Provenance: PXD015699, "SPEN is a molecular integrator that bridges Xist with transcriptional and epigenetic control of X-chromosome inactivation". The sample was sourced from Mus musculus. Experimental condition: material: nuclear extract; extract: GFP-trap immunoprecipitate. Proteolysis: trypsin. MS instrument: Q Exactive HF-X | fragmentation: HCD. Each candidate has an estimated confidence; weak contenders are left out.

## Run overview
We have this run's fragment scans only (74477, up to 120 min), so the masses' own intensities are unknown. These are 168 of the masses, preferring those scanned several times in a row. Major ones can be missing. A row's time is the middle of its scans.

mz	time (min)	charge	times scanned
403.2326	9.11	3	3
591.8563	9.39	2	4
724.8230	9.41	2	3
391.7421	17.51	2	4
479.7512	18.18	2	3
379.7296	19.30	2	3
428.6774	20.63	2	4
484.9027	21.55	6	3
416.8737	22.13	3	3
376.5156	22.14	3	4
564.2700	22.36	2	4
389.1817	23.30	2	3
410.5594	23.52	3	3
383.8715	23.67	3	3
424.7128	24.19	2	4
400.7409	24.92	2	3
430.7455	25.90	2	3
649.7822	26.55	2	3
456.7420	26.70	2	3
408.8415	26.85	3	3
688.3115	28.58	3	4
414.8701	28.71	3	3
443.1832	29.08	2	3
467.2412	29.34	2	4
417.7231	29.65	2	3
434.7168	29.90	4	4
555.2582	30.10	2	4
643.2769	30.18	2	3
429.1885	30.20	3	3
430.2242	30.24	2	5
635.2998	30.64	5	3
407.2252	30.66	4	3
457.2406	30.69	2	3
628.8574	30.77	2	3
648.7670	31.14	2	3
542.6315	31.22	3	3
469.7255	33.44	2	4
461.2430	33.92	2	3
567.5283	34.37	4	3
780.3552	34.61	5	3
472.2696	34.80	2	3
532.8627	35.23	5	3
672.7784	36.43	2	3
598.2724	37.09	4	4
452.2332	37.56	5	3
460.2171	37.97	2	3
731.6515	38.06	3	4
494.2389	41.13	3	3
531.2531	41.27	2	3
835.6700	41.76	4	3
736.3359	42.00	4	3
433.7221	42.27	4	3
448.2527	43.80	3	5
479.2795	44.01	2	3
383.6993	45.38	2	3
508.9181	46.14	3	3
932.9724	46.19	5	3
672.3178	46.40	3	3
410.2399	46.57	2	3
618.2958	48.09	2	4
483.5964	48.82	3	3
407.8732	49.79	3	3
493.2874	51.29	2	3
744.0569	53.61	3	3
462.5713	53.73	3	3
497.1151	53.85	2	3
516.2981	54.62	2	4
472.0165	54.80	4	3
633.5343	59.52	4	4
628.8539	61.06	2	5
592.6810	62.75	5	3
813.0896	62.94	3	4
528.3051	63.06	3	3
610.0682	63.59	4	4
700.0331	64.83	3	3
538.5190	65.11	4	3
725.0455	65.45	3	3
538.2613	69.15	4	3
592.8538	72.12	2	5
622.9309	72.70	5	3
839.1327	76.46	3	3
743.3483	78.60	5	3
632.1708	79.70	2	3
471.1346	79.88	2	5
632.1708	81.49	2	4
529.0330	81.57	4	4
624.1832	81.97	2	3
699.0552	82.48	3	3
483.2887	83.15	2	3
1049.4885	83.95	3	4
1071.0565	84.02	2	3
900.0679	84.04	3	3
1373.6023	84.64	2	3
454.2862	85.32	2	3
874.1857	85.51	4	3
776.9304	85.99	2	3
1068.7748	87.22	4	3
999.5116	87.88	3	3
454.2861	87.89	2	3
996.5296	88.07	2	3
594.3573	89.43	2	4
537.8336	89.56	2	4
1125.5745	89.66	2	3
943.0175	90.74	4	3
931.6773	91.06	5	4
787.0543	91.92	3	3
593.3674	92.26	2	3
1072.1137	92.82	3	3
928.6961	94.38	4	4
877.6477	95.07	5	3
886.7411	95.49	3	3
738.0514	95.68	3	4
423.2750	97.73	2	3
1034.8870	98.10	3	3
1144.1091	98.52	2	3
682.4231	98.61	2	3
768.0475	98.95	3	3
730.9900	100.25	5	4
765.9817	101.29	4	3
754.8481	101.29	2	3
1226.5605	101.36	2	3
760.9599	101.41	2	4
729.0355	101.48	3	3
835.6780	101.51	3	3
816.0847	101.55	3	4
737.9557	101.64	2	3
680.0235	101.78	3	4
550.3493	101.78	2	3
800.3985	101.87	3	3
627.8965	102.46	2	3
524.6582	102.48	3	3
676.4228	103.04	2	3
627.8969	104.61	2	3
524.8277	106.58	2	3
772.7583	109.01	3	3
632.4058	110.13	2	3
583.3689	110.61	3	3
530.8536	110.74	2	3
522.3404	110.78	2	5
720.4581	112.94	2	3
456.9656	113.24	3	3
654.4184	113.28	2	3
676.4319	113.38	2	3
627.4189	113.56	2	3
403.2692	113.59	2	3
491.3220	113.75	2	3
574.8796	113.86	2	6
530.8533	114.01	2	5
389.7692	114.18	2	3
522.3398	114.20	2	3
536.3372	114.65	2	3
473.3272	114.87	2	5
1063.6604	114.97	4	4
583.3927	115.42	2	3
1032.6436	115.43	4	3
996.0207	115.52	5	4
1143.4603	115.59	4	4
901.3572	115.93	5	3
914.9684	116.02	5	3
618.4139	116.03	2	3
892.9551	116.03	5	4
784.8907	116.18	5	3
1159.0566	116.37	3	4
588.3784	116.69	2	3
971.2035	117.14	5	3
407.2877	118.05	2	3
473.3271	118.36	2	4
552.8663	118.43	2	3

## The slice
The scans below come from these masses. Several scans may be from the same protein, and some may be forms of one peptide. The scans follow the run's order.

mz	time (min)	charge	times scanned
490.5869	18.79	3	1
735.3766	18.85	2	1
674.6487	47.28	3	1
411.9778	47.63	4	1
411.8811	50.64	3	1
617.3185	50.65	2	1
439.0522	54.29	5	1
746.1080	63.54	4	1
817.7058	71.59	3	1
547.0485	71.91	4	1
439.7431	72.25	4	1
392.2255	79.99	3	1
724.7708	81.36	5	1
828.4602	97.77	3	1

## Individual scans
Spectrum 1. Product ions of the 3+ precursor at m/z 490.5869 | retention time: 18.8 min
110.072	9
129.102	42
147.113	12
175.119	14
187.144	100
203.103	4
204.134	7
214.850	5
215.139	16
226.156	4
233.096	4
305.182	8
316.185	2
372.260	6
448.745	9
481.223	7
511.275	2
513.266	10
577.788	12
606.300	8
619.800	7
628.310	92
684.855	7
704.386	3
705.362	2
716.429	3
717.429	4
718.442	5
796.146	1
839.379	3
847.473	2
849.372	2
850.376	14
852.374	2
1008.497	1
Matched peaks: 175.119 -> y1 +R, 511.275 -> y4 +HQA, 448.745 -> y7^2+ +TRQ, 513.266 -> y8^2+ +E, 577.788 -> y9^2+ +E, 628.310 -> y10^2+ +T, 684.855 -> y11^2+ +L, 215.139 -> b2 +TL, 316.185 -> b3 +T, 1008.497 -> y8-NH3, 619.800 -> y10-NH3^2+, 187.144 -> a2, 110.072 -> imm(H)
ID: TLTEETRQHQAR (confidence 0.99)
Source protein: ATPase family AAA domain-containing protein 3A (Atad3a, Q925I1)

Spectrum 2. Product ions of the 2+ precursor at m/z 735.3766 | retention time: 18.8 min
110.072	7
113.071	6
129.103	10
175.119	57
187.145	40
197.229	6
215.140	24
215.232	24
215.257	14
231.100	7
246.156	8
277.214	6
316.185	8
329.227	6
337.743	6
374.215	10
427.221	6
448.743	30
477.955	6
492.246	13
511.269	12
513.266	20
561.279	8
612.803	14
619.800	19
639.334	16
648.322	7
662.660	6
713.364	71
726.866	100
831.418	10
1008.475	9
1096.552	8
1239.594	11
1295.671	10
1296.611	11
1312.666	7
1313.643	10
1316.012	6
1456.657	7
Same neutral mass as scan 1, in a different charge state and at about the same time. Recurring here: scan 1's b2, b3, y1, y4, y7^2+ and y8^2+.
Matched peaks: 175.119 -> y1 +R, 246.156 -> y2 +A, 374.215 -> y3 +Q, 511.269 -> y4 +H, 639.334 -> y5 +Q, 448.743 -> y7^2+ +TR, 513.266 -> y8^2+ +E, 215.140 -> b2 +TL, 316.185 -> b3 +T, 831.418 -> b7, 1096.552 -> b9 +QH, 612.803 -> b10^2+ +Q, 648.322 -> b11^2+ +A, 619.800 -> y10-NH3^2+, 427.221 -> b4-H2O, 187.145 -> a2, 726.866 -> precursor-NH3^2+, 231.100 -> internal-TE, 110.072 -> imm(H)
ID: TLTEETRQHQAR (confidence 0.99)
Source protein: ATPase family AAA domain-containing protein 3A (Atad3a, Q925I1)

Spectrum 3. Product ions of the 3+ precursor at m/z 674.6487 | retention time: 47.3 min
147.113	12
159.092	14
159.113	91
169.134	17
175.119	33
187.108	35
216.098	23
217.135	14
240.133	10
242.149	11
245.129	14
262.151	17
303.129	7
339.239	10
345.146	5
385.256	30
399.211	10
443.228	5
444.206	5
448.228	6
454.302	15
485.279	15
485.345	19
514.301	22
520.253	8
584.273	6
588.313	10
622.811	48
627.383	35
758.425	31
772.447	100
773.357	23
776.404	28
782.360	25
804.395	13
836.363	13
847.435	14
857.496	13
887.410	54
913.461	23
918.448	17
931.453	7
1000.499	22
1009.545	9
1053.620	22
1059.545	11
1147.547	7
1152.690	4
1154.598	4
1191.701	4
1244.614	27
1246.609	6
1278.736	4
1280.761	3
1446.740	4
Matched peaks: 175.119 -> y1 +R, 262.151 -> y2 +S, 399.211 -> y3 +H, 887.410 -> y8, 444.206 -> y8^2+, 1000.499 -> y9 +L, 1244.614 -> y11 +PF, 622.811 -> y11^2+, 187.108 -> b2 +SV, 159.113 -> a2, 303.129 -> internal-TNS
ID: SVTNSSSDPFLNGGPYHSR (confidence 0.99)
Source protein: WW domain-containing transcription regulator protein 1 (Wwtr1, Q9EPK5)

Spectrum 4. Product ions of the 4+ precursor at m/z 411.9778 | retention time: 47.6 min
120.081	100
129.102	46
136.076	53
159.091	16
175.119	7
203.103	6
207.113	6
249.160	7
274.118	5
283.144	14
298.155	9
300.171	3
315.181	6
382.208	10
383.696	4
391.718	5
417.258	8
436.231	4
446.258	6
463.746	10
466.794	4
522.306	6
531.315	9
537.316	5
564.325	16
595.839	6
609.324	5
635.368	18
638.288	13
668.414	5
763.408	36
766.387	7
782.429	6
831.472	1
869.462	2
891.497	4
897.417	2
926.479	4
Matched peaks: 175.119 -> y1 +R, 436.231 -> y3 +NF, 638.288 -> y5 +DS, 766.387 -> y6 +K, 383.696 -> y6^2+, 897.417 -> y7 +M, 522.306 -> b5, 120.081 -> imm(F)
ID: LLHGTLIMKDSNFR (confidence 0.90)
Source protein: Integrator complex subunit 11 (Ints11, Q9CWS4)
Further peaks fit a co-eluting peptide: FYGSFAFNRK [z=3] - 417.258 -> y3, 564.325 -> y4, 635.368 -> y5, 782.429 -> y6, 869.462 -> y7

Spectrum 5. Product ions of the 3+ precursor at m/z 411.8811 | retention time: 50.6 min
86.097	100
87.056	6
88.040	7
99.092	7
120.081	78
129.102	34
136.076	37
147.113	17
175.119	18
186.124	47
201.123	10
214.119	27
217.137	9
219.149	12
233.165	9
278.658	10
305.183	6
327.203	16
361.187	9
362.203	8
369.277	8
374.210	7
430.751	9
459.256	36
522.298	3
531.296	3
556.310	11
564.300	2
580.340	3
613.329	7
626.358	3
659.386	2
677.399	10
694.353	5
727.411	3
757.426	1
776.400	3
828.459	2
Matched peaks: 147.113 -> y1 +K, 305.183 -> y3 +TG, 362.203 -> y4 +G, 459.256 -> y5 +P, 556.310 -> y6 +P, 278.658 -> y6^2+, 613.329 -> y7 +G, 776.400 -> y8 +Y, 214.119 -> b2 +NV, 327.203 -> b3 +L, 129.102 -> y1-H2O, 87.056 -> a1, 186.124 -> a2, 86.097 -> imm(L/I), 136.076 -> imm(Y)
ID: NVLMYGPPGTGK (confidence 0.99)
Source protein: ATPase family AAA domain-containing protein 3A (Atad3a, Q925I1)

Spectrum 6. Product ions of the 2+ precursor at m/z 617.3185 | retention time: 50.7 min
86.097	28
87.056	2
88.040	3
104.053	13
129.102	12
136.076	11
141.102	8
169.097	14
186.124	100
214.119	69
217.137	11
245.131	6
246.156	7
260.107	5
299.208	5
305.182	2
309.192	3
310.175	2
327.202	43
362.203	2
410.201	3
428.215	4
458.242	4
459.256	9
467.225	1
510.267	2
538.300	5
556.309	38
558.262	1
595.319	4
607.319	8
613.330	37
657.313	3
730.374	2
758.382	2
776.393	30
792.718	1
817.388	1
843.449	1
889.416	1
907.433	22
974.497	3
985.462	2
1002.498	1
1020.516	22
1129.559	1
Same neutral mass as scan 5, at another charge and at about the same time. Shared peaks include scan 5's b2, b3, y3, y4, y5, y6, y7 and y8.
Matched peaks: 305.182 -> y3 +TGK, 362.203 -> y4 +G, 459.256 -> y5 +P, 556.309 -> y6 +P, 613.330 -> y7 +G, 776.393 -> y8 +Y, 907.433 -> y9 +M, 1020.516 -> y10 +L, 214.119 -> b2 +NV, 327.202 -> b3 +L, 458.242 -> b4 +M, 129.102 -> y1-H2O, 538.300 -> y6-H2O, 595.319 -> y7-H2O, 758.382 -> y8-H2O, 889.416 -> y9-H2O, 1002.498 -> y10-H2O, 309.192 -> b3-H2O, 310.175 -> b3-NH3, 87.056 -> a1, 186.124 -> a2, 299.208 -> a3, 217.137 -> internal-LM-CO, 245.131 -> internal-LM, 410.201 -> internal-PPGTG, 86.097 -> imm(L/I), 104.053 -> imm(M), 136.076 -> imm(Y)
ID: NVLMYGPPGTGK (confidence 0.99)
Source protein: ATPase family AAA domain-containing protein 3A (Atad3a, Q925I1)

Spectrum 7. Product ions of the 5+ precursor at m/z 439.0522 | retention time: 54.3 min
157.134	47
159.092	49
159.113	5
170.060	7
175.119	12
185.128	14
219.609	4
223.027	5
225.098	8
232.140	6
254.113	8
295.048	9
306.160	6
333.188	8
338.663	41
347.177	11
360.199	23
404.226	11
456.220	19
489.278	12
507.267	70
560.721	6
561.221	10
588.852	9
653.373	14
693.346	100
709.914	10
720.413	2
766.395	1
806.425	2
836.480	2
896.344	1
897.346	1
Matched peaks: 175.119 -> y1 +R, 489.278 -> y4 +QVS, 836.480 -> y7 +HPI, 588.852 -> y10^2+ +ALR, 653.373 -> y11^2+ +E, 709.914 -> y12^2+ +L, 456.220 -> b4-H2O
ID: ETSRISVLEALRHPIQVSR (confidence 0.90)
Source protein: ATPase family AAA domain-containing protein 3A (Atad3a, Q925I1)

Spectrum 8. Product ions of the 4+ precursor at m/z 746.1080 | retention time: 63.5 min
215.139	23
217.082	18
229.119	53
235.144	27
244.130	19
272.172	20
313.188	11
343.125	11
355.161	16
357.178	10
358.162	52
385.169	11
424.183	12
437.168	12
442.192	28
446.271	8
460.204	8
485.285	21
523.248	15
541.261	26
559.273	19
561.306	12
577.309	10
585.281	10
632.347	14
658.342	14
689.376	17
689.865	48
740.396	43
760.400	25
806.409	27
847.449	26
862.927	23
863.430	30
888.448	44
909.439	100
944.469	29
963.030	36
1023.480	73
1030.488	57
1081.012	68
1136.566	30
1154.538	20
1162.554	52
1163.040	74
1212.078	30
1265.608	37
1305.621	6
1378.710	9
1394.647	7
Matched peaks: 561.306 -> y4, 632.347 -> y5 +A, 760.400 -> y7 +GA, 689.865 -> y12^2+, 740.396 -> y13^2+ +T, 862.927 -> y15^2+ +NM, 944.469 -> y16^2+ +Y, 1030.488 -> y18^2+ +GD, 1081.012 -> y19^2+ +T, 1162.554 -> y20^2+ +Y, 1212.078 -> y21^2+ +V, 244.130 -> b3 +VGS, 460.204 -> b5 +ES, 559.273 -> b6 +V, 658.342 -> b7 +V, 355.161 -> b4-H2O, 442.192 -> b5-H2O, 541.261 -> b6-H2O, 313.188 -> internal-LGAA, 437.168 -> internal-YTGD, 863.430 -> y15^2+ isotope
ID: VGSESVVYTGDYNMTPDRHLGAAWIDK (confidence 0.99)
Source protein: Integrator complex subunit 11 (Ints11, Q9CWS4)

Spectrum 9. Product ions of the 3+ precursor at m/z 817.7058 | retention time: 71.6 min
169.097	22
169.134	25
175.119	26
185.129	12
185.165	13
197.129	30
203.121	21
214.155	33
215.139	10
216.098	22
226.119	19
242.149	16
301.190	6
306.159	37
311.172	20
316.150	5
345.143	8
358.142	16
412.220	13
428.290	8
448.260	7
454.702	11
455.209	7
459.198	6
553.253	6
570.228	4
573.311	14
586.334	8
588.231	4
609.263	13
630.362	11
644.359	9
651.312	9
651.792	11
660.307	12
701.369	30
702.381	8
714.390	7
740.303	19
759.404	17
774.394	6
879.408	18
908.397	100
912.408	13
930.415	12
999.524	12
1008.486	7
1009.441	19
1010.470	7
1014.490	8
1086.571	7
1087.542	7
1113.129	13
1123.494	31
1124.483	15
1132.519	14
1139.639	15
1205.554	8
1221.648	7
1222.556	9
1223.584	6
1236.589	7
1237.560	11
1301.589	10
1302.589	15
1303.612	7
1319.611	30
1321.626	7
Matched peaks: 175.119 -> y1 +R, 306.159 -> y2 +M, 609.263 -> y5 +STD, 740.303 -> y6 +M, 908.397 -> y8 +PA, 454.702 -> y8^2+, 1009.441 -> y9 +T, 1123.494 -> y10 +N, 1222.556 -> y11 +V, 1319.611 -> y12 +P, 660.307 -> y12^2+, 242.149 -> b2 +QL, 930.415 -> b8, 1301.589 -> y12-H2O, 1302.589 -> y12-NH3, 651.312 -> y12-H2O^2+, 651.792 -> y12-NH3^2+, 912.408 -> b8-H2O, 214.155 -> a2, 169.097 -> internal-AP, 169.134 -> internal-PV-CO, 197.129 -> internal-PV, 216.098 -> internal-NT, 311.172 -> internal-PVN, 358.142 -> internal-PME, 412.220 -> internal-PVNT, 588.231 -> internal-PMETE
ID: QLPMETETMAPVNTPAMSTDMR (confidence 0.98)
Source protein: WW domain-containing transcription regulator protein 1 (Wwtr1, Q9EPK5)

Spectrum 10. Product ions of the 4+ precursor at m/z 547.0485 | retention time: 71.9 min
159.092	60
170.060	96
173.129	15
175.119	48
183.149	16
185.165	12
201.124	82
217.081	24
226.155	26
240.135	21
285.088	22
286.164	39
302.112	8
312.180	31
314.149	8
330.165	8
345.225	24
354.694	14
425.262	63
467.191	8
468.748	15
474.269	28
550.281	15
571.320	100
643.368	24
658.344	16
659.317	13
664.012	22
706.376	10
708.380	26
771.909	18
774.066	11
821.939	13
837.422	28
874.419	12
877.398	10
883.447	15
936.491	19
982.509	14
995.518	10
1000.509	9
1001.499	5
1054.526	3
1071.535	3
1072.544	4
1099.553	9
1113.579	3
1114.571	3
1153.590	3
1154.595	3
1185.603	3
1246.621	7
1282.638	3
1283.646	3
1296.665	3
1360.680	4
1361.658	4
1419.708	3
Matched peaks: 175.119 -> y1 +R, 312.180 -> y2 +H, 425.262 -> y3 +L, 643.368 -> y5 +AF, 821.939 -> y14^2+, 874.419 -> b8, 658.344 -> b12^2+, 771.909 -> b14^2+ +LN, 706.376 -> b13-NH3^2+, 330.165 -> internal-ISE
ID: ATEKISEDLRATLNAFLHR (confidence 0.90)
Source protein: ATPase family AAA domain-containing protein 3A (Atad3a, Q925I1)

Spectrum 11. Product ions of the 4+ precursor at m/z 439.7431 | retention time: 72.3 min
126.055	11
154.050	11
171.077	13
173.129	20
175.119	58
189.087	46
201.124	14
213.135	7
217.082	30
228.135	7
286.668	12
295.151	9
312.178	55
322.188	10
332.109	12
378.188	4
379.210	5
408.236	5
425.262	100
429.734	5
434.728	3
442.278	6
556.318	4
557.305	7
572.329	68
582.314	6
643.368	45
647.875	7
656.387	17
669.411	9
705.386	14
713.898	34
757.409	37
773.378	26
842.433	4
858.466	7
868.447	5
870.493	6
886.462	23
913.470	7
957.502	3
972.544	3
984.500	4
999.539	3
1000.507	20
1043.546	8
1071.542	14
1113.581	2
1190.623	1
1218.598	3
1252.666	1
Against scan 10, this peptide measures about 429.22 Da lighter. Recurring here: that scan's y1, y2, y3 and y5. Moved by the same mass, divided by the ion's charge: scan 10's b14^2+ to 557.305 (b10^2+ here).
Matched peaks: 175.119 -> y1 +R, 312.178 -> y2 +H, 425.262 -> y3 +L, 213.135 -> y3^2+, 572.329 -> y4 +F, 286.668 -> y4^2+, 643.368 -> y5 +A, 322.188 -> y5^2+, 757.409 -> y6 +N, 379.210 -> y6^2+, 870.493 -> y7 +L, 656.387 -> y11^2+, 713.898 -> y12^2+ +D, 201.124 -> b2 +IS, 886.462 -> b8, 999.539 -> b9 +L, 1113.581 -> b10 +N, 557.305 -> b10^2+, 295.151 -> y2-NH3, 408.236 -> y3-NH3, 647.875 -> y11-NH3^2+, 705.386 -> y12-NH3^2+, 868.447 -> b8-H2O, 434.728 -> b8-H2O^2+, 173.129 -> a2, 858.466 -> a8, 189.087 -> internal-SE-CO, 217.082 -> internal-SE, 228.135 -> internal-LN, 332.109 -> internal-SED, 442.278 -> internal-LRAT
ID: ISEDLRATLNAFLHR (confidence 0.99)
Source protein: ATPase family AAA domain-containing protein 3A (Atad3a, Q925I1)

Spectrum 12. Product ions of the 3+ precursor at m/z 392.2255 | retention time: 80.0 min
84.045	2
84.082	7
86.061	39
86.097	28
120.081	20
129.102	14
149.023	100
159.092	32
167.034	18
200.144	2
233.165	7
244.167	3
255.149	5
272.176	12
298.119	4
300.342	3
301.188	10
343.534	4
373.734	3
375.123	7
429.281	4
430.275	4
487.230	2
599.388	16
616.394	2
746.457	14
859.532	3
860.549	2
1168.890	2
Matched peaks: 244.167 -> y2 +PK, 301.188 -> y3 +G, 429.281 -> y4 +K, 599.388 -> y6 +GI, 746.457 -> y7 +F, 373.734 -> y7^2+, 859.532 -> y8 +L, 430.275 -> y8^2+, 129.102 -> y1-H2O, 298.119 -> b2-H2O, 84.082 -> imm(K-NH3), 86.097 -> imm(L/I), 120.081 -> imm(F), 159.092 -> imm(W)
ID: [Acetyl]-SWLFGIKGPK (confidence 0.99)
Source protein: ATPase family AAA domain-containing protein 3A (Atad3a, Q925I1)

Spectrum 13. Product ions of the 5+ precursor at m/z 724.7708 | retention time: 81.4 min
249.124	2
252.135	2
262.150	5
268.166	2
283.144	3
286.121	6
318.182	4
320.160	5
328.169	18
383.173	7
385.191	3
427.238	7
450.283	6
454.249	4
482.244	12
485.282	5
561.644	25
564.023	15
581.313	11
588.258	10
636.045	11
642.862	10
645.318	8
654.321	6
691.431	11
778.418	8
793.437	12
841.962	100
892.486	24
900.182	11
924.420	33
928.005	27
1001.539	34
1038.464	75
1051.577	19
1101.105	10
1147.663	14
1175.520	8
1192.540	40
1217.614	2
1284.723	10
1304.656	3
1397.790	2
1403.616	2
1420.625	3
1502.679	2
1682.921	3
Matched peaks: 450.283 -> y3 +FRK, 691.431 -> y5 +QI, 1147.663 -> y10, 1284.723 -> y11 +H, 642.862 -> y11^2+, 1397.790 -> y12 +L, 793.437 -> y14^2+ +GM, 1682.921 -> y15 +P, 841.962 -> y15^2+, 561.644 -> y15^3+, 892.486 -> y16^2+ +T, 928.005 -> y17^2+ +A, 1001.539 -> y18^2+ +F, 924.420 -> b8, 1038.464 -> b9 +N, 1192.540 -> b11 +PG, 1420.625 -> b13 +PM, 1175.520 -> b11-NH3, 588.258 -> b11-NH3^2+, 1403.616 -> b13-NH3, 1502.679 -> b14-NH3, 249.124 -> internal-TF, 252.135 -> internal-PGP, 286.121 -> internal-GPM, 318.182 -> internal-VFA, 320.160 -> internal-TFA, 328.169 -> internal-PMV, 383.173 -> internal-PGPM, 385.191 -> internal-GPMV, 427.238 -> internal-PMVV, 482.244 -> internal-PGPMV, 581.313 -> internal-PGPMVV
ID: AFDRTFADNPGPMVVFATPGMLHAGQSLQIFRK (confidence 0.90)
Source protein: Integrator complex subunit 11 (Ints11, Q9CWS4)

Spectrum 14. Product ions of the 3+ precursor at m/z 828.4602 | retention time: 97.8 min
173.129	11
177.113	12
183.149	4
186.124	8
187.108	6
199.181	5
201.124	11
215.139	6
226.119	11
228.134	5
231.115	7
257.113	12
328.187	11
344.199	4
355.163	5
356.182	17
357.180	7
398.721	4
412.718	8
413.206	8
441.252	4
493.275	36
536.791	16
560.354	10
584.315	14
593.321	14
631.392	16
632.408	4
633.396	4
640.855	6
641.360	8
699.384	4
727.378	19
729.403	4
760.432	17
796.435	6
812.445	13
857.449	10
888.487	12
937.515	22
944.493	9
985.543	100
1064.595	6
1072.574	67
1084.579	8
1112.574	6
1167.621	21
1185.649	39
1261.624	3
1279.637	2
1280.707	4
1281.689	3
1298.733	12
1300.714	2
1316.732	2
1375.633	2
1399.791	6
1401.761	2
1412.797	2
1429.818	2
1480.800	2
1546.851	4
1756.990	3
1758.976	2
Matched peaks: 560.354 -> y5, 631.392 -> y6 +A, 760.432 -> y7 +E, 888.487 -> y8 +Q, 985.543 -> y9 +P, 493.275 -> y9^2+, 1072.574 -> y10 +S, 536.791 -> y10^2+, 1399.791 -> y13 +TLL, 1546.851 -> y14 +F, 1756.990 -> y16 +PI, 1064.595 -> y19^2+ +GKW, 257.113 -> b2 +[Acetyl]-VD, 356.182 -> b3 +V, 413.206 -> b4 +G, 727.378 -> b6 +KW, 412.718 -> b7^2+ +P, 937.515 -> b8 +I, 1084.579 -> b9 +F, 593.321 -> b10^2+ +T, 1298.733 -> b11 +L, 1167.621 -> b10-H2O, 584.315 -> b10-H2O^2+, 1280.707 -> b11-H2O, 1281.689 -> b11-NH3, 640.855 -> b11-H2O^2+, 1480.800 -> b13-H2O, 328.187 -> a3, 699.384 -> a6, 173.129 -> internal-LS-CO, 186.124 -> internal-GK, 201.124 -> internal-LS, 215.139 -> internal-TL, 226.119 -> internal-PQ, 355.163 -> internal-PQE, 641.360 -> b11-H2O^2+ isotope
ID: [Acetyl]-VDVGKWPIFTLLSPQEAGSIRK (confidence 0.99)
Source protein: RCC1 and BTB domain-containing protein 1 (Rcbtb1, Q6NXM2)

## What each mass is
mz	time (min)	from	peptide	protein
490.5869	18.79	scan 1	TLTEETRQHQAR	Atad3a
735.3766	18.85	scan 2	TLTEETRQHQAR	Atad3a
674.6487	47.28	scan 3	SVTNSSSDPFLNGGPYHSR	Wwtr1
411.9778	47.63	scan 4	LLHGTLIMKDSNFR	Ints11
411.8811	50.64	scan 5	NVLMYGPPGTGK	Atad3a
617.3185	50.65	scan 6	NVLMYGPPGTGK	Atad3a
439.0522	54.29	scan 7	ETSRISVLEALRHPIQVSR	Atad3a
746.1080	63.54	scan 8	VGSESVVYTGDYNMTPDRHLGAAWIDK	Ints11
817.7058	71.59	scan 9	QLPMETETMAPVNTPAMSTDMR	Wwtr1
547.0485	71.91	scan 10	ATEKISEDLRATLNAFLHR	Atad3a
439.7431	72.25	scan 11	ISEDLRATLNAFLHR	Atad3a
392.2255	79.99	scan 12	[Acetyl]-SWLFGIKGPK	Atad3a
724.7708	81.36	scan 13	AFDRTFADNPGPMVVFATPGMLHAGQSLQIFRK	Ints11
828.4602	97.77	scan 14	[Acetyl]-VDVGKWPIFTLLSPQEAGSIRK	Rcbtb1

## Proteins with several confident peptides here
- Scans 1, 2, 5, 6, 7, 10, 11 and 12: 6 peptides of ATPase family AAA domain-containing protein 3A (Atad3a, Q925I1). These scans cover residues 2-11, 117-128, 286-304, 346-357 and 420-438 of its 591 residues.
- Scans 3 and 9: 2 peptides of WW domain-containing transcription regulator protein 1 (Wwtr1, Q9EPK5). These scans cover residues 263-303 of its 395 residues.
- Scans 4, 8 and 13: 3 peptides of Integrator complex subunit 11 (Ints11, Q9CWS4). These scans cover residues 168-194, 307-339 and 478-491 of its 600 residues.